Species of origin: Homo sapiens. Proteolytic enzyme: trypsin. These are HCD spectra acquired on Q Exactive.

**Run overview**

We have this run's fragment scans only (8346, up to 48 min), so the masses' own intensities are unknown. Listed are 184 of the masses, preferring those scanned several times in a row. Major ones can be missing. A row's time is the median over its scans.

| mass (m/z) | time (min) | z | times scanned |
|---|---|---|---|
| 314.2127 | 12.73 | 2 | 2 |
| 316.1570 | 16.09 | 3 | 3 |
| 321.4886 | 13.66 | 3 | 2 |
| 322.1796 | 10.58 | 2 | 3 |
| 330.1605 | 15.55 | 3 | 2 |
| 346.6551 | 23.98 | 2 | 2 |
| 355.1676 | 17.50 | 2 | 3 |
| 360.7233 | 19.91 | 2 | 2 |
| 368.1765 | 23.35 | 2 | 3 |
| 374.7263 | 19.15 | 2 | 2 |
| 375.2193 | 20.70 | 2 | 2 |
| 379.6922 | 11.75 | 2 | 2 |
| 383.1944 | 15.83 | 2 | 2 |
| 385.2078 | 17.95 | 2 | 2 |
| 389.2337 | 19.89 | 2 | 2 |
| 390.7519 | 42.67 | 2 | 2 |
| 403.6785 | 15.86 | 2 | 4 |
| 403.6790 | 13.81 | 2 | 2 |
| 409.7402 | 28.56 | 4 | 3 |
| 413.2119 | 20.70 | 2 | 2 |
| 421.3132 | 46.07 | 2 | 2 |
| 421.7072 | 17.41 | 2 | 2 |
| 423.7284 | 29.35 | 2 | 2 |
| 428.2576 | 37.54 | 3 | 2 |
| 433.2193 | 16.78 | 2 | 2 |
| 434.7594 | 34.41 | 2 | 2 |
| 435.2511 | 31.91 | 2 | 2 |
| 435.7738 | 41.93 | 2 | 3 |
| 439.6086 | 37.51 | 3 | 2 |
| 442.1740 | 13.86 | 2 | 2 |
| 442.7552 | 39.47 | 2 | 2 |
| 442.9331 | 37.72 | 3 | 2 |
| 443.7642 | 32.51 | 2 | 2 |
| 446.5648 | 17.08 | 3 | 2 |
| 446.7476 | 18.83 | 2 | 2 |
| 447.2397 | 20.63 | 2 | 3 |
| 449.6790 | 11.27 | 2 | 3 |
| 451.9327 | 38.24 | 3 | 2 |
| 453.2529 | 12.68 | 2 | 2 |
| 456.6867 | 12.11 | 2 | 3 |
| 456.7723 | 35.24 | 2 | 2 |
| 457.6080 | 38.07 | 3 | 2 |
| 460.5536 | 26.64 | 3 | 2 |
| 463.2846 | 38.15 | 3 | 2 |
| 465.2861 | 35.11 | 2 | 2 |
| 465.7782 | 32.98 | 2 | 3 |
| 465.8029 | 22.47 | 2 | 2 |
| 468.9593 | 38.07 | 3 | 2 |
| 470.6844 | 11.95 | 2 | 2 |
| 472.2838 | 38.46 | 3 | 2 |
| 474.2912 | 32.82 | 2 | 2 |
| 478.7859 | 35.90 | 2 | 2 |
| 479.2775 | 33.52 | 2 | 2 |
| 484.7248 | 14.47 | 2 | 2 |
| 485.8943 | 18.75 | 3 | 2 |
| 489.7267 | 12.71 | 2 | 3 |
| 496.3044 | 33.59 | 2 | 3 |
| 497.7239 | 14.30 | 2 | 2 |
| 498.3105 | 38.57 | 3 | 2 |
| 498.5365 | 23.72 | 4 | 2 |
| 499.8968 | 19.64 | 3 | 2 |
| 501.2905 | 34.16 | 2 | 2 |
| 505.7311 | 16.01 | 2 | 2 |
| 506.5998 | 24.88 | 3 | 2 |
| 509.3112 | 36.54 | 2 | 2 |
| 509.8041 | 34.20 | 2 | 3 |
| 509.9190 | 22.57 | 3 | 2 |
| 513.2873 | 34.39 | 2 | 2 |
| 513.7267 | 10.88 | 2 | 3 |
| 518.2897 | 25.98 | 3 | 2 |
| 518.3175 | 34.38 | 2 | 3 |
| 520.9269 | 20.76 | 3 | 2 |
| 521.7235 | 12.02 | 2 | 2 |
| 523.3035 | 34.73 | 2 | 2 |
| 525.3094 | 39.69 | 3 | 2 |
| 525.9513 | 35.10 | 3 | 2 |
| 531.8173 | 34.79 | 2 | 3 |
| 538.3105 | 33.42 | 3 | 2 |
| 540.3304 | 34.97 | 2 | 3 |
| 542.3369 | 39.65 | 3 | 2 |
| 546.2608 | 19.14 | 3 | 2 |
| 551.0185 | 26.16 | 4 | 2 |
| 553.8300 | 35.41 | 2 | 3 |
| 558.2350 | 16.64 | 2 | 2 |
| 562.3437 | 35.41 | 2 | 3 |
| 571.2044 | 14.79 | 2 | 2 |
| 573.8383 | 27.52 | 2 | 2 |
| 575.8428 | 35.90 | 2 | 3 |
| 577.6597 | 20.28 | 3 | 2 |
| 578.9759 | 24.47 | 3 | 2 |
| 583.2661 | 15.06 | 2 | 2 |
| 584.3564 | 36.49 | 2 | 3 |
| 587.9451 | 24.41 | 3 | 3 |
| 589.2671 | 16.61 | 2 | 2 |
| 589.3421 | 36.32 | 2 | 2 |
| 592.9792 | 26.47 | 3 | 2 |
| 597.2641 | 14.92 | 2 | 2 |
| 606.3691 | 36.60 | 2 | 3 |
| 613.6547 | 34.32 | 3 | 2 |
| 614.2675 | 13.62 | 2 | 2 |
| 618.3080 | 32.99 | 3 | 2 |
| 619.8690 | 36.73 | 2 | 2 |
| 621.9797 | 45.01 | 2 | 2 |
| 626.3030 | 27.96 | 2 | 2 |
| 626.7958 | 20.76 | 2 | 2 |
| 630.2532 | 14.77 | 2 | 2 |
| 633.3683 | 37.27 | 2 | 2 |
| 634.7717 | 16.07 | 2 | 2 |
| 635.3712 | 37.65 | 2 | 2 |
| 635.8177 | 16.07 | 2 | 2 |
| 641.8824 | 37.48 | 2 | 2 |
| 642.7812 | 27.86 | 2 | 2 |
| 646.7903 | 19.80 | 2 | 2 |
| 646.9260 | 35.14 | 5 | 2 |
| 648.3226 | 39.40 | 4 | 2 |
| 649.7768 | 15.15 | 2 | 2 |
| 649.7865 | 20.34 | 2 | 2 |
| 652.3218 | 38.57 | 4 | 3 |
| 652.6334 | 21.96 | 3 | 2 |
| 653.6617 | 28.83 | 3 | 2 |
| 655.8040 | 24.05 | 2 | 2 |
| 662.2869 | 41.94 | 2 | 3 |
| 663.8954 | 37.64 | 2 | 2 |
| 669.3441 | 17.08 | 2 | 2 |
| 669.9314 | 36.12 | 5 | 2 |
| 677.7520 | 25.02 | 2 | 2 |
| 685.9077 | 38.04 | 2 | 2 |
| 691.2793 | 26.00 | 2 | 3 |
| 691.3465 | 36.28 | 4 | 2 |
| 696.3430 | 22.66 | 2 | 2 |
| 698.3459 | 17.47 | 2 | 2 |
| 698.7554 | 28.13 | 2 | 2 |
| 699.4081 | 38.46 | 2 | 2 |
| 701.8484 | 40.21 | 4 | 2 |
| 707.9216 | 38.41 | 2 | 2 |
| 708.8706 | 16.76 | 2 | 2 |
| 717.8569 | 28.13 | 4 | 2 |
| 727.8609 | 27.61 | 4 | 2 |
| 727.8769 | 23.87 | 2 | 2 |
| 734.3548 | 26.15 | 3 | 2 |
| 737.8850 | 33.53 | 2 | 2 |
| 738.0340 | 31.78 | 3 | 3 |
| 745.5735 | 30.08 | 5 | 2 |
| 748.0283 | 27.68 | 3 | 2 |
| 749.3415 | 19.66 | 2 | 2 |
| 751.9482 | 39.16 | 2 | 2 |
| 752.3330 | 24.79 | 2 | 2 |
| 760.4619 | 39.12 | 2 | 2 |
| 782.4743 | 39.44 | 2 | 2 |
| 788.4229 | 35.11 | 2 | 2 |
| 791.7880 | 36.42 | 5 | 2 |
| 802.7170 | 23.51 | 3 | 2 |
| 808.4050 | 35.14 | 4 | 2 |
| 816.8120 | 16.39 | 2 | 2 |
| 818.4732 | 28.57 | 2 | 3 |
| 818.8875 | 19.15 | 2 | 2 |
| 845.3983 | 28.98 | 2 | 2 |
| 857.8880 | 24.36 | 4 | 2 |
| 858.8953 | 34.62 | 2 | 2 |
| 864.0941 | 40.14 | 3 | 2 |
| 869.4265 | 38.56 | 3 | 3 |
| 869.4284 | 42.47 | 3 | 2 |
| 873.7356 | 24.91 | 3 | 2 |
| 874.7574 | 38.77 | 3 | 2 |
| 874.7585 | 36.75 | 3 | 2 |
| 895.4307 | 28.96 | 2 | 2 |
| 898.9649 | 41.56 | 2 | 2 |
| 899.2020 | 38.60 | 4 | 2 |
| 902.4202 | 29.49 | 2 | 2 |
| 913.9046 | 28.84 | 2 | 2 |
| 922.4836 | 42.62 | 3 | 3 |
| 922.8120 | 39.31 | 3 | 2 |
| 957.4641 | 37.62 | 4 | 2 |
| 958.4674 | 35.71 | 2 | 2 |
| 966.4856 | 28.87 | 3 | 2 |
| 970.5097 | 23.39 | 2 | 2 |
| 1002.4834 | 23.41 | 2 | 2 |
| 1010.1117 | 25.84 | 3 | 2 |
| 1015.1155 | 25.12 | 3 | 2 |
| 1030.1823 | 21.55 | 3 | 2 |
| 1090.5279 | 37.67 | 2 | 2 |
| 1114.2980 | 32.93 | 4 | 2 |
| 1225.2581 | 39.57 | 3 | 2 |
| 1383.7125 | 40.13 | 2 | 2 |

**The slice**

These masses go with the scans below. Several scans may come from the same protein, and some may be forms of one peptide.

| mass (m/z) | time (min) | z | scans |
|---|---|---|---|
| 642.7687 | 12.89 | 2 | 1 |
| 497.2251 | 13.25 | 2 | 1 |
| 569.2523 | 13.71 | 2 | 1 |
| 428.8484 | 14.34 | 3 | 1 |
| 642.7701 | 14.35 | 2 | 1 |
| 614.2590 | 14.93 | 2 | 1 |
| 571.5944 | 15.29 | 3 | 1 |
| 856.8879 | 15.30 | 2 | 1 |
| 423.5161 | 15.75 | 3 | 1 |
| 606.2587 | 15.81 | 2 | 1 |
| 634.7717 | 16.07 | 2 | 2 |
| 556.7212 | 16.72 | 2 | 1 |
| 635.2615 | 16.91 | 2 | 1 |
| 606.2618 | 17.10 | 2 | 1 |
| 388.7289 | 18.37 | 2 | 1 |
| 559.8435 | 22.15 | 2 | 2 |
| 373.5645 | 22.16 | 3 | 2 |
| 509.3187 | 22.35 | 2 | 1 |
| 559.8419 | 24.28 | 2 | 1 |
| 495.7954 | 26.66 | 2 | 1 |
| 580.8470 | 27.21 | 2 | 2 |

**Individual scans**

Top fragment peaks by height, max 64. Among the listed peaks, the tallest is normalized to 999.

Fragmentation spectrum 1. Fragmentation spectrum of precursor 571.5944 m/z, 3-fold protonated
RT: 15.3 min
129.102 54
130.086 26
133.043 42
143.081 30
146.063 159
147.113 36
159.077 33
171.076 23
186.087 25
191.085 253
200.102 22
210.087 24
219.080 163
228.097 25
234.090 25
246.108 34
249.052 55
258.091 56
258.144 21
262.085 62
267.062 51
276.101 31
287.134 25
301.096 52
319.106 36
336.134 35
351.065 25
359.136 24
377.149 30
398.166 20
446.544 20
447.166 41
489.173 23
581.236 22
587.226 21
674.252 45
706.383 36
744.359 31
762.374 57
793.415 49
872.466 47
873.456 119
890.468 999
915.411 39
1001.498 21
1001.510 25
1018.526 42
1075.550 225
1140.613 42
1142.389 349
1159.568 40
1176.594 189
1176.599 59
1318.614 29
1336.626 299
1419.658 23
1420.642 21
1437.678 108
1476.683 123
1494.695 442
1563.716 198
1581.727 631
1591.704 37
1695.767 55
Candidate: MSGTC[Carbamidomethyl]TGQPSSRTSQK (0.99)
From: Partner and localizer of BRCA2 (PALB2, Q86YC2)
Ions assigned: 129.102 -> y1-H2O | 130.086 -> y1-NH3 | 133.043 -> immonium C(cam) | 147.113 -> y1 | 159.077 -> int GT | 186.087 -> int GQ | 191.085 -> a2 | 219.080 -> b2 | 228.097 -> int SGT-H2O | 234.090 -> int TC[Carbamidomethyl]-CO | 246.108 -> int SGT | 258.091 -> b3-H2O | 258.144 -> y2-NH3 | 262.085 -> int TC[Carbamidomethyl] | 276.101 -> b3 | 287.134 -> int TGQ | 301.096 -> int GTC[Carbamidomethyl]-H2O | 319.106 -> int GTC[Carbamidomethyl] | 359.136 -> b4-H2O | 377.149 -> b4 | 447.166 -> int C[Carbamidomethyl]TGQ | 706.383 -> y6 | 793.415 -> y7 | 890.468 -> y8 | 1001.498 -> y9-NH3 | 1018.526 -> y9 | 1075.550 -> y10 | 1159.568 -> y11-NH3 | 1176.594 -> y11 | 1318.614 -> y12-H2O | 1336.626 -> y12 | 1419.658 -> y13-H2O | 1420.642 -> y13-NH3 | 1437.678 -> y13 | 1476.683 -> y14-H2O | 1494.695 -> y14 | 1563.716 -> y15-H2O | 1581.727 -> y15

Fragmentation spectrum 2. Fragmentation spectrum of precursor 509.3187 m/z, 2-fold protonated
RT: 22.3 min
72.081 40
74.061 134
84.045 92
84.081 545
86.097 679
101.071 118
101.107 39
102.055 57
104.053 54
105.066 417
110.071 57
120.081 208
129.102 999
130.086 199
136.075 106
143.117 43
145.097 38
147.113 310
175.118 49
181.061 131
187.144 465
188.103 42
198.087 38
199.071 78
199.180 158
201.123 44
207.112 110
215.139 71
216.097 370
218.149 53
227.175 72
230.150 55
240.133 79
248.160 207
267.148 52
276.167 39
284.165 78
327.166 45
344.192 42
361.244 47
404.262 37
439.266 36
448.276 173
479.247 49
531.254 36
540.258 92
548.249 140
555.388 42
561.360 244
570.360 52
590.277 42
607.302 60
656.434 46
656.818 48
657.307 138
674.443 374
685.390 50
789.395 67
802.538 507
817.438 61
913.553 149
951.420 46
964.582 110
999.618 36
Candidate: SQKLLSLTK (0.99)
From: Partner and localizer of BRCA2 (PALB2, Q86YC2)
Ions assigned: 74.061 -> immonium T | 84.045 -> immonium Q-NH3 | 84.081 -> immonium K-NH3 | 86.097 -> immonium L/I | 101.071 -> immonium Q | 101.107 -> immonium K | 129.102 -> y1-H2O | 130.086 -> y1-NH3 | 147.113 -> y1 | 188.103 -> a2 | 198.087 -> b2-H2O | 199.071 -> b2-NH3 | 216.097 -> b2 | 230.150 -> y2-H2O | 248.160 -> y2 | 327.166 -> b3-NH3 | 344.192 -> b3 | 361.244 -> y3 | 439.266 -> b4-H2O | 448.276 -> y4 | 561.360 -> y5 | 570.360 -> b5 | 656.434 -> y6-H2O | 674.443 -> y6 | 802.538 -> y7

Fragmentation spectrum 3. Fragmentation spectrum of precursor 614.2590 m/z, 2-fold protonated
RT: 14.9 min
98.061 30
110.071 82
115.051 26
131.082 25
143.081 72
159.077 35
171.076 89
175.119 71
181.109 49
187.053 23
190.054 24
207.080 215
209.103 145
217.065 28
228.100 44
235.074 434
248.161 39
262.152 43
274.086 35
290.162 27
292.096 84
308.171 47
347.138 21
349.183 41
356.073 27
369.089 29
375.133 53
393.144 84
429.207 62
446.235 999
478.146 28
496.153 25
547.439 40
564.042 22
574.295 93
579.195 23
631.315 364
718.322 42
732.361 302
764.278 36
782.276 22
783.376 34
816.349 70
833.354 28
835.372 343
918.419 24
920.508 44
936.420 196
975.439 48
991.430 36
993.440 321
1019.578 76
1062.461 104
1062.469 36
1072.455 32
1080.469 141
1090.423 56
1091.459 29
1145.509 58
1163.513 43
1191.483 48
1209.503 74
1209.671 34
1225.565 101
Candidate: M[Oxidation]SGTCTGQPSSR (0.99)
From: Partner and localizer of BRCA2 (PALB2, Q86YC2)
Ions assigned: 131.082 -> int GT-CO | 159.077 -> int GT | 171.076 -> b2-CH4SO | 175.119 -> y1 | 207.080 -> a2 | 217.065 -> b2-H2O | 228.100 -> b3-CH4SO | 235.074 -> b2 | 262.152 -> y2 | 274.086 -> b3-H2O | 292.096 -> b3 | 349.183 -> y3 | 375.133 -> b4-H2O | 393.144 -> b4 | 429.207 -> y4-NH3 | 446.235 -> y4 | 478.146 -> b5-H2O | 496.153 -> b5 | 574.295 -> y5 | 579.195 -> b6-H2O | 631.315 -> y6 | 732.361 -> y7 | 782.276 -> b8 | 835.372 -> y8 | 936.420 -> y9 | 975.439 -> y10-H2O | 993.440 -> y10 | 1062.461 -> y11-H2O | 1080.469 -> y11

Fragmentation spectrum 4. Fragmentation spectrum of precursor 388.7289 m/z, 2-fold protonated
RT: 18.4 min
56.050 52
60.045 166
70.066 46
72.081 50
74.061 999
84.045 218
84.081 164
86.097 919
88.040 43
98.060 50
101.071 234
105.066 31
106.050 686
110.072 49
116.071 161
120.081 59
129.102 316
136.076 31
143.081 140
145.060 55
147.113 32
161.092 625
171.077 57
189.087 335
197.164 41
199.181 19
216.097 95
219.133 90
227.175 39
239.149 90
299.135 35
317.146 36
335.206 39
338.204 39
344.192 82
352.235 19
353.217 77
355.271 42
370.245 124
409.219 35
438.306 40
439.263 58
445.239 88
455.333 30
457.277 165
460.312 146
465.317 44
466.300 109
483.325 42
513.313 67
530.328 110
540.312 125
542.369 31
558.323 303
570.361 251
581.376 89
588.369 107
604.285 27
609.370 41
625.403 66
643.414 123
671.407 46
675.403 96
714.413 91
Candidate: TSQKLLS (0.99)
From: Partner and localizer of BRCA2 (PALB2, Q86YC2)
Ions assigned: 60.045 -> immonium S | 74.061 -> a1 | 84.045 -> immonium Q-NH3 | 84.081 -> immonium K-NH3 | 86.097 -> immonium L/I | 88.040 -> y1-H2O | 101.071 -> immonium Q | 106.050 -> y1 | 161.092 -> a2 | 171.077 -> b2-H2O | 189.087 -> b2 | 199.181 -> int LL-CO | 216.097 -> int SQ | 219.133 -> y2 | 227.175 -> int LL | 299.135 -> b3-H2O | 317.146 -> b3 | 338.204 -> y6++ | 344.192 -> int SQK | 355.271 -> int KLL | 370.245 -> int QKL | 445.239 -> b4 | 457.277 -> int SQKL | 460.312 -> y4 | 483.325 -> int QKLL | 530.328 -> a5 | 540.312 -> b5-H2O | 558.323 -> b5 | 570.361 -> y5-H2O | 588.369 -> y5 | 643.414 -> a6 | 671.407 -> b6 | 675.403 -> y6

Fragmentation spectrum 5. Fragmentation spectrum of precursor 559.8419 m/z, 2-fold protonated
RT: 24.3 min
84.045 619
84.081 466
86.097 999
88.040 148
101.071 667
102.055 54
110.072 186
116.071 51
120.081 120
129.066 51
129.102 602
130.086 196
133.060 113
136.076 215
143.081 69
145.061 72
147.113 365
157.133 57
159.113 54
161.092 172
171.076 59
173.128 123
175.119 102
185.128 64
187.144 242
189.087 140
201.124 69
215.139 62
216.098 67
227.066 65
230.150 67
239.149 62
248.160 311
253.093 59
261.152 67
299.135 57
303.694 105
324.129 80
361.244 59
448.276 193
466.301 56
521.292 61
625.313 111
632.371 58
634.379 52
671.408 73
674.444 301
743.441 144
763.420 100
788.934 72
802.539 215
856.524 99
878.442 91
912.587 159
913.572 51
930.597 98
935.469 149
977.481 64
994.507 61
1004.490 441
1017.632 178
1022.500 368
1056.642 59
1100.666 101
Relative to scan 2, this peptide measures about 101.05 Da heavier. Recurring here: scan 2's y1, y2, y3, y4, y6 and y7. Moved by the same mass: that scan's b5 to 671.408 (b6 here).
Candidate: TSQKLLSLTK (0.99)
From: Partner and localizer of BRCA2 (PALB2, Q86YC2)
Ions assigned: 84.045 -> immonium Q-NH3 | 84.081 -> immonium K-NH3 | 86.097 -> immonium L/I | 101.071 -> immonium Q | 129.102 -> y1-H2O | 130.086 -> y1-NH3 | 147.113 -> y1 | 161.092 -> a2 | 171.076 -> b2-H2O | 189.087 -> b2 | 230.150 -> y2-H2O | 248.160 -> y2 | 299.135 -> b3-H2O | 361.244 -> y3 | 448.276 -> y4 | 671.408 -> b6 | 674.444 -> y6 | 802.539 -> y7 | 912.587 -> y8-H2O | 913.572 -> y8-NH3 | 930.597 -> y8 | 1017.632 -> y9

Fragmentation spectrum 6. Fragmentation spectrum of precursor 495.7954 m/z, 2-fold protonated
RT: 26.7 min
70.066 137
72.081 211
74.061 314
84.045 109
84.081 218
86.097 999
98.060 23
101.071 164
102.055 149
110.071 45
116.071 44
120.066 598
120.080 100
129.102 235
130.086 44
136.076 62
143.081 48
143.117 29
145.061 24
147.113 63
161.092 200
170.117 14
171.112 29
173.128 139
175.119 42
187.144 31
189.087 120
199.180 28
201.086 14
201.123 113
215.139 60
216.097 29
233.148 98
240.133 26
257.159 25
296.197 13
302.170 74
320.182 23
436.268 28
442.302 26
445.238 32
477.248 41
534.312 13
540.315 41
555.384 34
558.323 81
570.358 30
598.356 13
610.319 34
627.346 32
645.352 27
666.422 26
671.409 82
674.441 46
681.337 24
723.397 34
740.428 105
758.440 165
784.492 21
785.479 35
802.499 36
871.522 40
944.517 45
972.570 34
Relative to scan 5, the neutral mass is about 128.09 Da lighter. Recurring here: that scan's b2 and b6. Moved by the same mass: scan 5's y2 to 120.066 (y1 here), y3 to 233.148 (y2 here), y4 to 320.182 (y3 here), y7 to 674.441 (y6 here), y8 to 802.499 (y7 here).
Candidate: TSQKLLSLT (0.99)
From: Partner and localizer of BRCA2 (PALB2, Q86YC2)
Ions assigned: 74.061 -> a1 | 84.045 -> immonium Q-NH3 | 84.081 -> immonium K-NH3 | 86.097 -> immonium L/I | 101.071 -> immonium Q | 102.055 -> y1-H2O | 120.066 -> y1 | 161.092 -> a2 | 173.128 -> int LS-CO | 189.087 -> b2 | 201.123 -> int LS | 215.139 -> y2-H2O | 216.097 -> int SQ | 233.148 -> y2 | 257.159 -> int QK | 302.170 -> y3-H2O | 320.182 -> y3 | 436.268 -> b8++ | 442.302 -> int KLLS | 445.238 -> b4 | 540.315 -> b5-H2O | 558.323 -> b5 | 671.409 -> b6 | 674.441 -> y6 | 740.428 -> b7-H2O | 758.440 -> b7 | 784.492 -> y7-H2O | 785.479 -> y7-NH3 | 802.499 -> y7 | 871.522 -> b8

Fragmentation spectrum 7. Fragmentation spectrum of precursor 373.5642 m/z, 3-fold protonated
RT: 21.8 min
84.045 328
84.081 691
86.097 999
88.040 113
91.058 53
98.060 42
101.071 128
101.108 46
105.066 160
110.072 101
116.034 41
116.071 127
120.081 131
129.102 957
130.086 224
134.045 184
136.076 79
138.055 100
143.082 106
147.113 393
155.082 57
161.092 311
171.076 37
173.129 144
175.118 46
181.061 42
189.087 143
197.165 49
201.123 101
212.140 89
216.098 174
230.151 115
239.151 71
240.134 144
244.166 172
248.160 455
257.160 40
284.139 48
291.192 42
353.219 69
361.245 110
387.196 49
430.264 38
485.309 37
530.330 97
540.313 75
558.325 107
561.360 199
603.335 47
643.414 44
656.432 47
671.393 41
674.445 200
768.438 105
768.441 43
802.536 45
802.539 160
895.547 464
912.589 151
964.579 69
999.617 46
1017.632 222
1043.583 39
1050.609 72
The same neutral mass as scan 5, in a different charge state, but 2 min earlier. Shared peaks include that scan's b2, y1, y2, y3, y6, y7 and y9.
Candidate: TSQKLLSLTK (0.99)
From: Partner and localizer of BRCA2 (PALB2, Q86YC2)
Ions assigned: 84.045 -> immonium Q-NH3 | 84.081 -> immonium K-NH3 | 86.097 -> immonium L/I | 101.071 -> immonium Q | 101.108 -> immonium K | 116.071 -> y2-NH3++ | 129.102 -> y1-H2O | 130.086 -> y1-NH3 | 147.113 -> y1 | 161.092 -> a2 | 171.076 -> b2-H2O | 173.129 -> int LS-CO | 189.087 -> b2 | 201.123 -> int LS | 216.098 -> int SQ | 230.151 -> y2-H2O | 248.160 -> y2 | 257.160 -> int QK | 361.245 -> y3 | 430.264 -> y4-H2O | 530.330 -> a5 | 540.313 -> b5-H2O | 558.325 -> b5 | 561.360 -> y5 | 656.432 -> y6-H2O | 674.445 -> y6 | 802.539 -> y7 | 912.589 -> y8-H2O | 999.617 -> y9-H2O | 1017.632 -> y9

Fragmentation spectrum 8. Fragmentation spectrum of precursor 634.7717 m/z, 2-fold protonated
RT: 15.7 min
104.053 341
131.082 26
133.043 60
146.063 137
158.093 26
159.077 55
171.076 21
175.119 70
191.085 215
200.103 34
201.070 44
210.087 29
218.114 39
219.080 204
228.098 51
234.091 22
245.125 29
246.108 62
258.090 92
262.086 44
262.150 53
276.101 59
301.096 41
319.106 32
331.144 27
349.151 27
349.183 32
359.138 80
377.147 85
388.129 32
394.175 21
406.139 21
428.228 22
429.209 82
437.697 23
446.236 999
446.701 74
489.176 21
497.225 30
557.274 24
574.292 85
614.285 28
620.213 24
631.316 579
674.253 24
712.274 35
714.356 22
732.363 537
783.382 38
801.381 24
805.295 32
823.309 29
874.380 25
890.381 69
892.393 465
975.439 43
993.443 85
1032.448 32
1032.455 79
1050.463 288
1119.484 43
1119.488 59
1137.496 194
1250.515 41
Compared with scan 3, this peptide measures about 41.03 Da heavier. Recurring here: scan 3's y1, y2, y3, y4, y5, y6 and y7. Moved by the same mass: scan 3's b2 to 276.101 (b3 here), b8 to 823.309.
Candidate: MSGTC[Carbamidomethyl]TGQPSSR (0.99)
From: Partner and localizer of BRCA2 (PALB2, Q86YC2)
Ions assigned: 104.053 -> immonium M | 131.082 -> int GT-CO | 133.043 -> immonium C(cam) | 158.093 -> y1-NH3 | 159.077 -> int GT | 175.119 -> y1 | 191.085 -> a2 | 201.070 -> b2-H2O | 219.080 -> b2 | 228.098 -> int SGT-H2O | 234.091 -> int TC[Carbamidomethyl]-CO | 245.125 -> y2-NH3 | 246.108 -> int SGT | 258.090 -> b3-H2O | 262.086 -> int TC[Carbamidomethyl] | 262.150 -> y2 | 276.101 -> b3 | 301.096 -> int GTC[Carbamidomethyl]-H2O | 319.106 -> int GTC[Carbamidomethyl] | 349.151 -> a4 | 349.183 -> y3 | 359.138 -> b4-H2O | 377.147 -> b4 | 406.139 -> int SGTC[Carbamidomethyl] | 428.228 -> y4-H2O | 429.209 -> y4-NH3 | 437.697 -> y8-H2O++ | 446.236 -> y4 | 446.701 -> y8++ | 497.225 -> y9++ | 574.292 -> y5 | 614.285 -> y6-NH3 | 620.213 -> b6-H2O | 631.316 -> y6 | 714.356 -> y7-H2O | 732.363 -> y7 | 805.295 -> b8-H2O | 823.309 -> b8 | 874.380 -> y8-H2O | 892.393 -> y8 | 975.439 -> y9-H2O | 993.443 -> y9 | 1032.455 -> y10-H2O | 1050.463 -> y10 | 1119.484 -> y11-H2O | 1137.496 -> y11

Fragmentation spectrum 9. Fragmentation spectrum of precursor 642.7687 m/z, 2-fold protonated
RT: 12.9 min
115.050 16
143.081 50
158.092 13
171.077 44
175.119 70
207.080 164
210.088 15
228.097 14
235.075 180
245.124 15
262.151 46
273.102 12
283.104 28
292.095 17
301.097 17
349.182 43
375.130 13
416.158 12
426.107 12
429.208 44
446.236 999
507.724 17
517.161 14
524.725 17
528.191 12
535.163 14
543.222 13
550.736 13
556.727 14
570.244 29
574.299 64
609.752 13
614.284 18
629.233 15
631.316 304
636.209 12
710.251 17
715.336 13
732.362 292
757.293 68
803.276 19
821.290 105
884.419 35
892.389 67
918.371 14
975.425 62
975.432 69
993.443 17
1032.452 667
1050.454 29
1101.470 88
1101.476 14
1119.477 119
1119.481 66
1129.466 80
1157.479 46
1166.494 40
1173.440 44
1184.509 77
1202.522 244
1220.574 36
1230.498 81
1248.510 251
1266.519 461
Compared with scan 3, the neutral mass is about 57.02 Da heavier. Recurring here: that scan's b3, y1, y2, y3, y4, y5, y6 and y7. Moved by the same mass: that scan's y8 to 892.389, y9 to 993.443, y10 to 1050.454.
Candidate: M[Oxidation]SGTC[Carbamidomethyl]TGQPSSR (0.99)
From: Partner and localizer of BRCA2 (PALB2, Q86YC2)
Ions assigned: 158.092 -> y1-NH3 | 171.077 -> b2-CH4SO | 175.119 -> y1 | 207.080 -> a2 | 228.097 -> b3-CH4SO | 235.075 -> b2 | 245.124 -> y2-NH3 | 262.151 -> y2 | 292.095 -> b3 | 349.182 -> y3 | 375.130 -> b4-H2O | 429.208 -> y4-NH3 | 446.236 -> y4 | 535.163 -> b5-H2O | 574.299 -> y5 | 614.284 -> y6-NH3 | 631.316 -> y6 | 636.209 -> b6-H2O | 715.336 -> y7-NH3 | 732.362 -> y7 | 821.290 -> b8-H2O | 892.389 -> y8 | 975.432 -> y9-H2O | 993.443 -> y9 | 1032.452 -> y10-H2O | 1050.454 -> y10 | 1119.481 -> y11-H2O

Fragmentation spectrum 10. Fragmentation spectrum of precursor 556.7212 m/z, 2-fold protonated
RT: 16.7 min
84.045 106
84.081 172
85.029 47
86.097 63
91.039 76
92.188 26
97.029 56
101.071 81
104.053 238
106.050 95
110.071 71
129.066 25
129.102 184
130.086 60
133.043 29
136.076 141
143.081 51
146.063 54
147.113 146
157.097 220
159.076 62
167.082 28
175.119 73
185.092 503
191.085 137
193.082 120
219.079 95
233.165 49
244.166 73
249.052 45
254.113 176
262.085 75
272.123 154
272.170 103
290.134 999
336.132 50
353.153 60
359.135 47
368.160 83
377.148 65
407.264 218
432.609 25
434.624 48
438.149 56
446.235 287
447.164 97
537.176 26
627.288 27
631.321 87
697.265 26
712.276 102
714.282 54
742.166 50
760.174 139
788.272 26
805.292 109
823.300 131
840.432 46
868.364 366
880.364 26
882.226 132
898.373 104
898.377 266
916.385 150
Relative to scan 8, the neutral mass is about 156.10 Da lighter. The peaks in common include that scan's b2, b4 and b8. Moved by the same mass: scan 8's y2 to 106.050 (y1 here), y3 to 193.082 (y2 here), y4 to 290.134 (y3 here).
Candidate: MSGTC[Carbamidomethyl]TGQPSS (0.99)
From: Partner and localizer of BRCA2 (PALB2, Q86YC2)
Ions assigned: 84.045 -> immonium Q-NH3 | 101.071 -> immonium Q | 104.053 -> immonium M | 106.050 -> y1 | 133.043 -> immonium C(cam) | 191.085 -> a2 | 193.082 -> y2 | 219.079 -> b2 | 272.123 -> y3-H2O | 290.134 -> y3 | 359.135 -> b4-H2O | 377.148 -> b4 | 447.164 -> int C[Carbamidomethyl]TGQ | 537.176 -> b5 | 805.292 -> b8-H2O | 823.300 -> b8

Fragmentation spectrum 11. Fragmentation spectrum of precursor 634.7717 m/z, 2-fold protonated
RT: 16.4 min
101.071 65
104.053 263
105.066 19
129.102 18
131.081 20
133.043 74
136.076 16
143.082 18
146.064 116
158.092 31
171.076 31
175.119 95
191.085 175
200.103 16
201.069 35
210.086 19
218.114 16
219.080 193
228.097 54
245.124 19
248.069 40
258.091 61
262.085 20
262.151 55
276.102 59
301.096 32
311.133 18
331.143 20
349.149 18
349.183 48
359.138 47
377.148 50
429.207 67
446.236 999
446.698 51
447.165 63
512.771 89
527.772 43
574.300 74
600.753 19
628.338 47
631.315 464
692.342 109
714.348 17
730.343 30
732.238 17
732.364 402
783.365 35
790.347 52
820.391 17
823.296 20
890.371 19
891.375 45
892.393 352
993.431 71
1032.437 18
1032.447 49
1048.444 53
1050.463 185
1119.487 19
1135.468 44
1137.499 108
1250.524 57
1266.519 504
Same precursor as scan 8. The peaks in common include that scan's y4, y5, y6, y7, y8, y8++, y10 and y11.
Candidate: MSGTC[Carbamidomethyl]TGQPSSR (0.99)
From: Partner and localizer of BRCA2 (PALB2, Q86YC2)
Ions assigned: 101.071 -> immonium Q | 104.053 -> immonium M | 133.043 -> immonium C(cam) | 158.092 -> y1-NH3 | 175.119 -> y1 | 191.085 -> a2 | 201.069 -> b2-H2O | 219.080 -> b2 | 245.124 -> y2-NH3 | 258.091 -> b3-H2O | 262.085 -> int TC[Carbamidomethyl] | 262.151 -> y2 | 276.102 -> b3 | 349.183 -> y3 | 359.138 -> b4-H2O | 377.148 -> b4 | 429.207 -> y4-NH3 | 446.236 -> y4 | 446.698 -> y8++ | 447.165 -> int C[Carbamidomethyl]TGQ | 574.300 -> y5 | 631.315 -> y6 | 714.348 -> y7-H2O | 732.364 -> y7 | 892.393 -> y8 | 1032.447 -> y10-H2O | 1050.463 -> y10 | 1119.487 -> y11-H2O | 1137.499 -> y11

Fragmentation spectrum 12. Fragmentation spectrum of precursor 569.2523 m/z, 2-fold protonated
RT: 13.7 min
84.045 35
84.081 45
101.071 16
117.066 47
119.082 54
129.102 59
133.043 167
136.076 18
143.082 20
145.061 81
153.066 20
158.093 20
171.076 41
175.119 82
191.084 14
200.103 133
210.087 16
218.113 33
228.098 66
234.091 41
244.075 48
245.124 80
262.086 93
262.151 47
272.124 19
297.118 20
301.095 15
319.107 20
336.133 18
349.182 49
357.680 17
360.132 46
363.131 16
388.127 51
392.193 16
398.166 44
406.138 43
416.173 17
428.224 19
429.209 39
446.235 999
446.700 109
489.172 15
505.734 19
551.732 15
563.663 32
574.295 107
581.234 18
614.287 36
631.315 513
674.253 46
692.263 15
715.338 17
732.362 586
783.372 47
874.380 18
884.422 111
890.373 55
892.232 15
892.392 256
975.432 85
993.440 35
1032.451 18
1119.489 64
Against scan 8, the neutral mass is about 131.04 Da lighter. The peaks in common include that scan's y3, y4, y5, y6, y7, y8, y8++ and y9. Shifted by that mass: scan 8's b3 to 145.061 (b2 here), b8 to 692.263 (b7 here).
Candidate: SGTC[Carbamidomethyl]TGQPSSR (0.99)
From: Partner and localizer of BRCA2 (PALB2, Q86YC2)
Ions assigned: 84.045 -> immonium Q-NH3 | 101.071 -> immonium Q | 117.066 -> a2 | 133.043 -> immonium C(cam) | 145.061 -> b2 | 158.093 -> y1-NH3 | 175.119 -> y1 | 218.113 -> a3 | 228.098 -> b3-H2O | 234.091 -> int TC[Carbamidomethyl]-CO | 244.075 -> int TC[Carbamidomethyl]-H2O | 245.124 -> y2-NH3 | 262.086 -> int TC[Carbamidomethyl] | 262.151 -> y2 | 272.124 -> int PSS | 301.095 -> int GTC[Carbamidomethyl]-H2O | 319.107 -> int GTC[Carbamidomethyl] | 349.182 -> y3 | 357.680 -> y7-H2O++ | 363.131 -> int TC[Carbamidomethyl]T | 388.127 -> b4-H2O | 406.138 -> b4 | 428.224 -> y4-H2O | 429.209 -> y4-NH3 | 446.235 -> y4 | 446.700 -> y8++ | 489.172 -> b5-H2O | 574.295 -> y5 | 614.287 -> y6-NH3 | 631.315 -> y6 | 674.253 -> b7-H2O | 692.263 -> b7 | 715.338 -> y7-NH3 | 732.362 -> y7 | 874.380 -> y8-H2O | 892.392 -> y8 | 975.432 -> y9-H2O | 993.440 -> y9 | 1032.451 -> y10-H2O

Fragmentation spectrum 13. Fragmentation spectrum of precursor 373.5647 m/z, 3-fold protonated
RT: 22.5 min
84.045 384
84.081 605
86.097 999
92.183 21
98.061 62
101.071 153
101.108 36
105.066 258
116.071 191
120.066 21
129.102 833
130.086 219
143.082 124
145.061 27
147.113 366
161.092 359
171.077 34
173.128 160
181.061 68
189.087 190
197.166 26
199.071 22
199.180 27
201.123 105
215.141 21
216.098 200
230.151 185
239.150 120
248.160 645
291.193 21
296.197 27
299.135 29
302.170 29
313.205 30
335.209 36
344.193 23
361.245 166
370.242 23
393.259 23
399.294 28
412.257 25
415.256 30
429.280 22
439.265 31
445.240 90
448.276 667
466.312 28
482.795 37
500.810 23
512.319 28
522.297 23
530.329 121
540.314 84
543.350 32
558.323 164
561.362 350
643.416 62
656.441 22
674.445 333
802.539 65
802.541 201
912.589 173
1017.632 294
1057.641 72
Same precursor as scan 7. Shared peaks include scan 7's b5, y1, y2, y3, y5, y6, y7 and y9.
Candidate: TSQKLLSLTK (0.99)
From: Partner and localizer of BRCA2 (PALB2, Q86YC2)
Ions assigned: 84.045 -> immonium Q-NH3 | 84.081 -> immonium K-NH3 | 86.097 -> immonium L/I | 101.071 -> immonium Q | 101.108 -> immonium K | 116.071 -> y2-NH3++ | 129.102 -> y1-H2O | 130.086 -> y1-NH3 | 147.113 -> y1 | 161.092 -> a2 | 171.077 -> b2-H2O | 173.128 -> int LS-CO | 189.087 -> b2 | 201.123 -> int LS | 215.141 -> int LT | 216.098 -> int SQ | 230.151 -> y2-H2O | 248.160 -> y2 | 299.135 -> b3-H2O | 302.170 -> int SLT | 344.193 -> int SQK | 361.245 -> y3 | 370.242 -> int QKL | 393.259 -> y7-NH3++ | 415.256 -> int LSLT | 445.240 -> b4 | 448.276 -> y4 | 500.810 -> y9-NH3++ | 530.329 -> a5 | 540.314 -> b5-H2O | 543.350 -> y5-H2O | 558.323 -> b5 | 561.362 -> y5 | 674.445 -> y6 | 802.539 -> y7 | 912.589 -> y8-H2O | 1017.632 -> y9

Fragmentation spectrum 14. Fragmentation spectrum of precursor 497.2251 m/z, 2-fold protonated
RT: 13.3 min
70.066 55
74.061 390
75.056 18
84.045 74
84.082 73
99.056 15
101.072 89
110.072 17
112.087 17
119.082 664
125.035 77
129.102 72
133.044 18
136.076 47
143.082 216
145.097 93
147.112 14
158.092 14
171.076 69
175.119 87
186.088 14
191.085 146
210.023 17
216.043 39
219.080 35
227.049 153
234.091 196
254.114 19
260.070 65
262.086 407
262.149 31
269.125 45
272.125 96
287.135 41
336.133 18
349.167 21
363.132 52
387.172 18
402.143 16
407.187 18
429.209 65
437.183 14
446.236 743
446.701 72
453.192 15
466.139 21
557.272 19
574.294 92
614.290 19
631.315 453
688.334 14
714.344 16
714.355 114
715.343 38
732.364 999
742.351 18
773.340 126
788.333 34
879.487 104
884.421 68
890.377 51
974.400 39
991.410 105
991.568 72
Compared with scan 12, this peptide measures about 144.05 Da lighter. The peaks in common include that scan's y1, y2, y4, y5, y6, y7 and y8++. Moved by the same mass: that scan's b4 to 262.086 (b2 here).
Candidate: TC[Carbamidomethyl]TGQPSSR (0.99)
From: Partner and localizer of BRCA2 (PALB2, Q86YC2)
Ions assigned: 70.066 -> immonium P | 74.061 -> a1 | 84.045 -> immonium Q-NH3 | 101.072 -> immonium Q | 112.087 -> immonium R-NH3 | 133.044 -> immonium C(cam) | 158.092 -> y1-NH3 | 175.119 -> y1 | 186.088 -> int GQ | 234.091 -> a2 | 254.114 -> int PSS-H2O | 262.086 -> b2 | 262.149 -> y2 | 269.125 -> int TGQ-H2O | 272.125 -> int PSS | 287.135 -> int TGQ | 363.132 -> b3 | 402.143 -> b4-H2O | 429.209 -> y4-NH3 | 446.236 -> y4 | 446.701 -> y8++ | 557.272 -> y5-NH3 | 574.294 -> y5 | 614.290 -> y6-NH3 | 631.315 -> y6 | 714.355 -> y7-H2O | 715.343 -> y7-NH3 | 732.364 -> y7

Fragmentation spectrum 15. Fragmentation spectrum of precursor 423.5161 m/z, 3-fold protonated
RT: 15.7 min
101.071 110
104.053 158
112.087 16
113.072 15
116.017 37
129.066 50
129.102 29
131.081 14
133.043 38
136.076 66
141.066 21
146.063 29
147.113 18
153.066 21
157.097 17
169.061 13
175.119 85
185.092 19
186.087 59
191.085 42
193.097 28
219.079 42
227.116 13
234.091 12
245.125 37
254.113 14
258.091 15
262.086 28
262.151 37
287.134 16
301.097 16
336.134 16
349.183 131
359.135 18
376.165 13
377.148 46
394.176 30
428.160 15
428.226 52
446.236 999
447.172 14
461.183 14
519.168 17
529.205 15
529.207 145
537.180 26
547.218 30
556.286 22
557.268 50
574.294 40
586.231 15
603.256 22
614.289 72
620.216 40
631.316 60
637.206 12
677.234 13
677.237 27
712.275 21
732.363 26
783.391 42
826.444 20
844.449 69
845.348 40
The same neutral mass as scan 8, in a different charge state and at about the same time. Shared peaks include scan 8's b4, y1, y2, y3, y4, y5, y6 and y7.
Candidate: MSGTC[Carbamidomethyl]TGQPSSR (0.99)
From: Partner and localizer of BRCA2 (PALB2, Q86YC2)
Ions assigned: 101.071 -> immonium Q | 104.053 -> immonium M | 112.087 -> immonium R-NH3 | 133.043 -> immonium C(cam) | 157.097 -> int PS-CO | 175.119 -> y1 | 185.092 -> int PS | 186.087 -> int GQ | 191.085 -> a2 | 219.079 -> b2 | 234.091 -> int TC[Carbamidomethyl]-CO | 245.125 -> y2-NH3 | 258.091 -> b3-H2O | 262.086 -> int TC[Carbamidomethyl] | 262.151 -> y2 | 287.134 -> int TGQ | 349.183 -> y3 | 359.135 -> b4-H2O | 377.148 -> b4 | 428.226 -> y4-H2O | 446.236 -> y4 | 519.168 -> b5-H2O | 537.180 -> b5 | 556.286 -> y5-H2O | 557.268 -> y5-NH3 | 574.294 -> y5 | 614.289 -> y6-NH3 | 620.216 -> b6-H2O | 631.316 -> y6 | 677.237 -> b7-H2O | 732.363 -> y7

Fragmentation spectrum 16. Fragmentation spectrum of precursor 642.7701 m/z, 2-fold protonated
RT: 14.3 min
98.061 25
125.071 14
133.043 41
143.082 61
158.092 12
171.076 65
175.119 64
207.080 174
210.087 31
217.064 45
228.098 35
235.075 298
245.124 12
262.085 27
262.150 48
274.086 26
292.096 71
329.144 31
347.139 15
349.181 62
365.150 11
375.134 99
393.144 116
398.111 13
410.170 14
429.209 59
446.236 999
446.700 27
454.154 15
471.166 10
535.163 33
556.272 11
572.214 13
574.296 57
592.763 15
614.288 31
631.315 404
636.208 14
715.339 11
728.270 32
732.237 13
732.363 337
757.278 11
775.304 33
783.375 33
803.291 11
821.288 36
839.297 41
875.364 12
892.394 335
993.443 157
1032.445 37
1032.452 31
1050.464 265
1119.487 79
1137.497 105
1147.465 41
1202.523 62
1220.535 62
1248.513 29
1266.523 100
The same precursor as scan 9. Shared peaks include scan 9's y3, y4, y5, y6, y7, y8, y9 and y10.
Candidate: M[Oxidation]SGTC[Carbamidomethyl]TGQPSSR (0.99)
From: Partner and localizer of BRCA2 (PALB2, Q86YC2)
Ions assigned: 133.043 -> immonium C(cam) | 158.092 -> y1-NH3 | 171.076 -> b2-CH4SO | 175.119 -> y1 | 207.080 -> a2 | 217.064 -> b2-H2O | 228.098 -> b3-CH4SO | 235.075 -> b2 | 245.124 -> y2-NH3 | 262.085 -> int TC[Carbamidomethyl] | 262.150 -> y2 | 274.086 -> b3-H2O | 292.096 -> b3 | 329.144 -> b4-CH4SO | 349.181 -> y3 | 365.150 -> a4 | 375.134 -> b4-H2O | 393.144 -> b4 | 429.209 -> y4-NH3 | 446.236 -> y4 | 446.700 -> y8++ | 535.163 -> b5-H2O | 574.296 -> y5 | 614.288 -> y6-NH3 | 631.315 -> y6 | 636.208 -> b6-H2O | 715.339 -> y7-NH3 | 732.363 -> y7 | 775.304 -> b8-CH4SO | 821.288 -> b8-H2O | 839.297 -> b8 | 875.364 -> y8-NH3 | 892.394 -> y8 | 993.443 -> y9 | 1032.452 -> y10-H2O | 1050.464 -> y10 | 1119.487 -> y11-H2O | 1137.497 -> y11

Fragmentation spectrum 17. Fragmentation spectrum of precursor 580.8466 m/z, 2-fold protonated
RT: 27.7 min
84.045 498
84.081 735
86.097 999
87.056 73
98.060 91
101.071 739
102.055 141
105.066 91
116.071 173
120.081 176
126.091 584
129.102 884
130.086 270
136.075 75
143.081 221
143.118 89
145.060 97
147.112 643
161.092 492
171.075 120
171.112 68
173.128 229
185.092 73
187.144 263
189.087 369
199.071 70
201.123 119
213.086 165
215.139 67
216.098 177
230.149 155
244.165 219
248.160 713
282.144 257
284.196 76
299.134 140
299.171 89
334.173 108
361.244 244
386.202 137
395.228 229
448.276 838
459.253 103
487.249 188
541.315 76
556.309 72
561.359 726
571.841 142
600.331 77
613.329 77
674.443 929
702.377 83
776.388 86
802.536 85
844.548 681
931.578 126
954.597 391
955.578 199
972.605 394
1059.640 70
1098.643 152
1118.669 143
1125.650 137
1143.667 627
Against scan 13, the neutral mass is about 42.01 Da heavier. The peaks in common include scan 13's b2, y1, y2, y3, y4, y5 and y6. Shifted by that mass: that scan's b4 to 487.249, b5 to 600.331, y7 to 844.548, y9 to 1059.640.
Candidate: TSQK[Acetyl]LLSLTK (0.99)
From: Partner and localizer of BRCA2 (PALB2, Q86YC2)
Ions assigned: 84.045 -> immonium Q-NH3 | 84.081 -> immonium K-NH3 | 86.097 -> immonium L/I | 101.071 -> immonium Q | 126.091 -> immonium K(ac)-NH3 | 129.102 -> y1-H2O | 130.086 -> y1-NH3 | 143.118 -> immonium K(ac) | 147.112 -> y1 | 161.092 -> a2 | 171.075 -> b2-H2O | 173.128 -> int LS-CO | 187.144 -> int LT-CO | 189.087 -> b2 | 201.123 -> int LS | 215.139 -> int LT | 216.098 -> int SQ | 230.149 -> y2-H2O | 248.160 -> y2 | 284.196 -> int K[Acetyl]L | 299.134 -> b3-H2O | 299.171 -> int QK[Acetyl] | 361.244 -> y3 | 386.202 -> int SQK[Acetyl] | 448.276 -> y4 | 459.253 -> a4 | 487.249 -> b4 | 561.359 -> y5 | 571.841 -> precursor-H2O++ | 600.331 -> b5 | 674.443 -> y6 | 844.548 -> y7 | 954.597 -> y8-H2O | 955.578 -> y8-NH3 | 972.605 -> y8 | 1059.640 -> y9

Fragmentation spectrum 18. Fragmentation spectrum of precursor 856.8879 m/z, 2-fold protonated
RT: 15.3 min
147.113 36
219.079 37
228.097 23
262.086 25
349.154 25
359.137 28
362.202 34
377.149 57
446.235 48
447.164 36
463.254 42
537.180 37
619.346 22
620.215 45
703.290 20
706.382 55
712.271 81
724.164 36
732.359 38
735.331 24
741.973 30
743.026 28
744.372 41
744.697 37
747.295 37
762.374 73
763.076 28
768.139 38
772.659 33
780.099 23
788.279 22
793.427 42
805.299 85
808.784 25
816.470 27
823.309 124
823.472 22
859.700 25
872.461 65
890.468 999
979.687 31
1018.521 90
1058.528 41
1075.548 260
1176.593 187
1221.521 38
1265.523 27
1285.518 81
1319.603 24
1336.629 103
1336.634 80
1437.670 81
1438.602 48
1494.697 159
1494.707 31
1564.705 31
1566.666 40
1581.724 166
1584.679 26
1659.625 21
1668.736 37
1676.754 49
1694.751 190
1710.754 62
Same neutral mass as scan 1, at another charge and at about the same time. The peaks in common include that scan's y8, y9, y10, y11, y12, y13, y14 and y15.
Candidate: MSGTC[Carbamidomethyl]TGQPSSRTSQK (0.99)
From: Partner and localizer of BRCA2 (PALB2, Q86YC2)
Ions assigned: 147.113 -> y1 | 219.079 -> b2 | 262.086 -> int TC[Carbamidomethyl] | 349.154 -> a4 | 359.137 -> b4-H2O | 362.202 -> y3 | 377.149 -> b4 | 447.164 -> int C[Carbamidomethyl]TGQ | 463.254 -> y4 | 537.180 -> b5 | 619.346 -> y5 | 620.215 -> b6-H2O | 706.382 -> y6 | 793.427 -> y7 | 805.299 -> b8-H2O | 823.309 -> b8 | 872.461 -> y8-H2O | 890.468 -> y8 | 1018.521 -> y9 | 1058.528 -> y10-NH3 | 1075.548 -> y10 | 1176.593 -> y11 | 1319.603 -> y12-NH3 | 1336.629 -> y12 | 1437.670 -> y13 | 1438.602 -> b14 | 1494.697 -> y14 | 1564.705 -> y15-NH3 | 1566.666 -> b15 | 1581.724 -> y15

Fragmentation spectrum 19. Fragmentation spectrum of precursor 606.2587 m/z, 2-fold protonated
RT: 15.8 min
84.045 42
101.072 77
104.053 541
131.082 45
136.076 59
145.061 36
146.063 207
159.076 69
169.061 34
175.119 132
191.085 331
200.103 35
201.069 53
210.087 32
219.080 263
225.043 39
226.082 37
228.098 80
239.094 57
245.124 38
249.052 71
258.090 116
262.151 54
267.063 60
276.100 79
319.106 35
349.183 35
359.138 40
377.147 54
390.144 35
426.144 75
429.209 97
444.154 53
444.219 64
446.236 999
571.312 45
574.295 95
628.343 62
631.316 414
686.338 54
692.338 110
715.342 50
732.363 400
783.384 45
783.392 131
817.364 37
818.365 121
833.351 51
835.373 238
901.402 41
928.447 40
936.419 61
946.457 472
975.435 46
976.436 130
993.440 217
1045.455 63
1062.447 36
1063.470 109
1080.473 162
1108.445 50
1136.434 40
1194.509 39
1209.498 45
Compared with scan 15, the neutral mass is about 57.02 Da lighter. Recurring here: scan 15's b4, y1, y2, y3, y4, y5, y6 and y7.
Candidate: MSGTCTGQPSSR (0.99)
From: Partner and localizer of BRCA2 (PALB2, Q86YC2)
Ions assigned: 84.045 -> immonium Q-NH3 | 101.072 -> immonium Q | 104.053 -> immonium M | 131.082 -> int GT-CO | 145.061 -> int SG | 159.076 -> int GT | 175.119 -> y1 | 191.085 -> a2 | 201.069 -> b2-H2O | 219.080 -> b2 | 245.124 -> y2-NH3 | 258.090 -> b3-H2O | 262.151 -> y2 | 276.100 -> b3 | 349.183 -> y3 | 359.138 -> b4-H2O | 377.147 -> b4 | 390.144 -> int CTGQ | 429.209 -> y4-NH3 | 446.236 -> y4 | 574.295 -> y5 | 631.316 -> y6 | 715.342 -> y7-NH3 | 732.363 -> y7 | 817.364 -> y8-H2O | 835.373 -> y8 | 936.419 -> y9 | 975.435 -> y10-H2O | 993.440 -> y10 | 1080.473 -> y11

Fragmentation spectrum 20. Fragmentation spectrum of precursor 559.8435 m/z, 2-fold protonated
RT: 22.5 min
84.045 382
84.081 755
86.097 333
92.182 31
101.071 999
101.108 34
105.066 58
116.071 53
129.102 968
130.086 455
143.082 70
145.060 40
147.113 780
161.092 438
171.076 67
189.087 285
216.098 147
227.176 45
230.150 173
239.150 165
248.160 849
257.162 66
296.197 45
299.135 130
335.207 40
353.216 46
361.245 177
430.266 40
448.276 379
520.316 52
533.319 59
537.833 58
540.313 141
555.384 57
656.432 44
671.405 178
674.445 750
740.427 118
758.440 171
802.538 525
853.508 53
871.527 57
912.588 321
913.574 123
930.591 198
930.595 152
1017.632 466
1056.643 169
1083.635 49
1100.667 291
Same neutral mass as scan 13, at another charge and at about the same time. Recurring here: that scan's b2, y1, y2, y3, y4, y6, y7 and y9.
Candidate: TSQKLLSLTK (0.99)
From: Partner and localizer of BRCA2 (PALB2, Q86YC2)
Ions assigned: 84.045 -> immonium Q-NH3 | 84.081 -> immonium K-NH3 | 86.097 -> immonium L/I | 101.071 -> immonium Q | 101.108 -> immonium K | 129.102 -> y1-H2O | 130.086 -> y1-NH3 | 147.113 -> y1 | 161.092 -> a2 | 171.076 -> b2-H2O | 189.087 -> b2 | 216.098 -> int SQ | 227.176 -> int LL | 230.150 -> y2-H2O | 248.160 -> y2 | 257.162 -> int QK | 299.135 -> b3-H2O | 361.245 -> y3 | 430.266 -> y4-H2O | 448.276 -> y4 | 540.313 -> b5-H2O | 656.432 -> y6-H2O | 671.405 -> b6 | 674.445 -> y6 | 740.427 -> b7-H2O | 758.440 -> b7 | 802.538 -> y7 | 853.508 -> b8-H2O | 871.527 -> b8 | 912.588 -> y8-H2O | 913.574 -> y8-NH3 | 930.595 -> y8 | 1017.632 -> y9

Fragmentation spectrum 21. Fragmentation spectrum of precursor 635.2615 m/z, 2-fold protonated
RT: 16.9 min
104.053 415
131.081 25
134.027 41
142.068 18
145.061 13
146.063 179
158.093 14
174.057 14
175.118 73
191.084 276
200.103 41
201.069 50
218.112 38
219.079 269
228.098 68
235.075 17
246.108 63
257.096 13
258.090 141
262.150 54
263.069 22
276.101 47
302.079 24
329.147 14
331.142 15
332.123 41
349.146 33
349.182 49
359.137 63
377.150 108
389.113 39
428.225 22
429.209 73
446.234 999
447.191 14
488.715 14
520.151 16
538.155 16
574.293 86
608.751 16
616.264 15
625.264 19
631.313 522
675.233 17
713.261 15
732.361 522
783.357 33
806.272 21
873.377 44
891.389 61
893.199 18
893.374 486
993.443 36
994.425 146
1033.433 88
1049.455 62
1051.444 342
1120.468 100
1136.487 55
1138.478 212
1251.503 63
Candidate: no peptide assigned

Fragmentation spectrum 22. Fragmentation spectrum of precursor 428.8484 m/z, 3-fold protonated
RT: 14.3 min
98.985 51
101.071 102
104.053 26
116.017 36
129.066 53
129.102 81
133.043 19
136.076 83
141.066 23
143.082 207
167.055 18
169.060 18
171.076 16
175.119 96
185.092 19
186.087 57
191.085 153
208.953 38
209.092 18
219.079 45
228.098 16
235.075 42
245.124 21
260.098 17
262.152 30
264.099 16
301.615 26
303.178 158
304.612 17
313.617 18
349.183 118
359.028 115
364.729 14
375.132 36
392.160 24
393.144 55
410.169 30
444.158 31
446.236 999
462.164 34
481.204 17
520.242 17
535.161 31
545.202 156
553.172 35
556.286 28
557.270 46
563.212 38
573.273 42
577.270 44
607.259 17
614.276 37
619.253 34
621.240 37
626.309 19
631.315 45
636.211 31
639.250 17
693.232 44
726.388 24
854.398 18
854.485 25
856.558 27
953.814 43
Same neutral mass as scan 9, in a different charge state. Shared peaks include scan 9's b2, y1, y2, y3, y4 and y6.
Candidate: M[Oxidation]SGTC[Carbamidomethyl]TGQPSSR (0.99)
From: Partner and localizer of BRCA2 (PALB2, Q86YC2)
Ions assigned: 101.071 -> immonium Q | 104.053 -> immonium M | 133.043 -> immonium C(cam) | 171.076 -> b2-CH4SO | 175.119 -> y1 | 185.092 -> int PS | 186.087 -> int GQ | 228.098 -> b3-CH4SO | 235.075 -> b2 | 245.124 -> y2-NH3 | 262.152 -> y2 | 264.099 -> a3 | 349.183 -> y3 | 375.132 -> b4-H2O | 393.144 -> b4 | 446.236 -> y4 | 535.161 -> b5-H2O | 553.172 -> b5 | 556.286 -> y5-H2O | 557.270 -> y5-NH3 | 631.315 -> y6 | 636.211 -> b6-H2O | 693.232 -> b7-H2O

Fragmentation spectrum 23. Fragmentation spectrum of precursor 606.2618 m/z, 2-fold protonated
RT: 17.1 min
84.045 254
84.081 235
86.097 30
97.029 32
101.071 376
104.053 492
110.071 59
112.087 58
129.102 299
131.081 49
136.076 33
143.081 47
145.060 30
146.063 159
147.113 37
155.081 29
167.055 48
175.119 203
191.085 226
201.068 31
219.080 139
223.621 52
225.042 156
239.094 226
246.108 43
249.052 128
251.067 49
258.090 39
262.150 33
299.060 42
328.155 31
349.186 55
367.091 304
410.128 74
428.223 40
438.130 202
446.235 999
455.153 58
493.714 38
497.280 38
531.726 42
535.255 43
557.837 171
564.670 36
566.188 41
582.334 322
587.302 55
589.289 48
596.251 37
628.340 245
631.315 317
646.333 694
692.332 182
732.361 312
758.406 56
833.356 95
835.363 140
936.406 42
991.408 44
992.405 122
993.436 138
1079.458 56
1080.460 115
Same precursor as scan 19. Recurring here: scan 19's y3, y4, y6, y7, y8, y9, y10 and y11.
Candidate: MSGTCTGQPSSR (0.99)
From: Partner and localizer of BRCA2 (PALB2, Q86YC2)
Ions assigned: 84.045 -> immonium Q-NH3 | 101.071 -> immonium Q | 104.053 -> immonium M | 112.087 -> immonium R-NH3 | 175.119 -> y1 | 191.085 -> a2 | 201.068 -> b2-H2O | 219.080 -> b2 | 246.108 -> int SGT | 258.090 -> b3-H2O | 262.150 -> y2 | 349.186 -> y3 | 428.223 -> y4-H2O | 446.235 -> y4 | 531.726 -> y11-H2O++ | 631.315 -> y6 | 732.361 -> y7 | 835.363 -> y8 | 936.406 -> y9 | 993.436 -> y10 | 1080.460 -> y11

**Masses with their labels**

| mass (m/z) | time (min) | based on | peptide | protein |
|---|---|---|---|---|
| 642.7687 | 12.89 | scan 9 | M[Oxidation]SGTC[Carbamidomethyl]TGQPSSR | PALB2 |
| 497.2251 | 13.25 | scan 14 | TC[Carbamidomethyl]TGQPSSR | PALB2 |
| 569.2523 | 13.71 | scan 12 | SGTC[Carbamidomethyl]TGQPSSR | PALB2 |
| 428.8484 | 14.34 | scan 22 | M[Oxidation]SGTC[Carbamidomethyl]TGQPSSR | PALB2 |
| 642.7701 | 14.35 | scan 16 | M[Oxidation]SGTC[Carbamidomethyl]TGQPSSR | PALB2 |
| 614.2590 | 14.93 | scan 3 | M[Oxidation]SGTCTGQPSSR | PALB2 |
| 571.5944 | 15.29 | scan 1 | MSGTC[Carbamidomethyl]TGQPSSRTSQK | PALB2 |
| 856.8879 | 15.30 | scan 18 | MSGTC[Carbamidomethyl]TGQPSSRTSQK | PALB2 |
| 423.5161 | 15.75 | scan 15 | MSGTC[Carbamidomethyl]TGQPSSR | PALB2 |
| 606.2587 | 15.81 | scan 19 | MSGTCTGQPSSR | PALB2 |
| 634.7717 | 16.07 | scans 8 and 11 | MSGTC[Carbamidomethyl]TGQPSSR | PALB2 |
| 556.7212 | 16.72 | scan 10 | MSGTC[Carbamidomethyl]TGQPSS | PALB2 |
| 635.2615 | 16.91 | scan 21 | unlabelled | - |
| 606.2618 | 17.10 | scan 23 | MSGTCTGQPSSR | PALB2 |
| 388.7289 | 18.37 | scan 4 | TSQKLLS | PALB2 |
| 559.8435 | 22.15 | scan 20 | TSQKLLSLTK | PALB2 |
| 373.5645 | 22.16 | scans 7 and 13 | TSQKLLSLTK | PALB2 |
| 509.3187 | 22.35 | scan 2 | SQKLLSLTK | PALB2 |
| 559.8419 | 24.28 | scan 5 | TSQKLLSLTK | PALB2 |
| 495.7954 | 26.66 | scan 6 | TSQKLLSLT | PALB2 |
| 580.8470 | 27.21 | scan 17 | TSQK[Acetyl]LLSLTK | PALB2 |

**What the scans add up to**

- Scans 1, 2, 3, 4, 5, 6, 7, 8, 9, 10, 11, 12, 13, 14, 15, 16, 17, 18, 19, 20, 22 and 23: 9 peptides of Partner and localizer of BRCA2 (PALB2, Q86YC2). These scans cover residues 465-486 of its 1186 residues.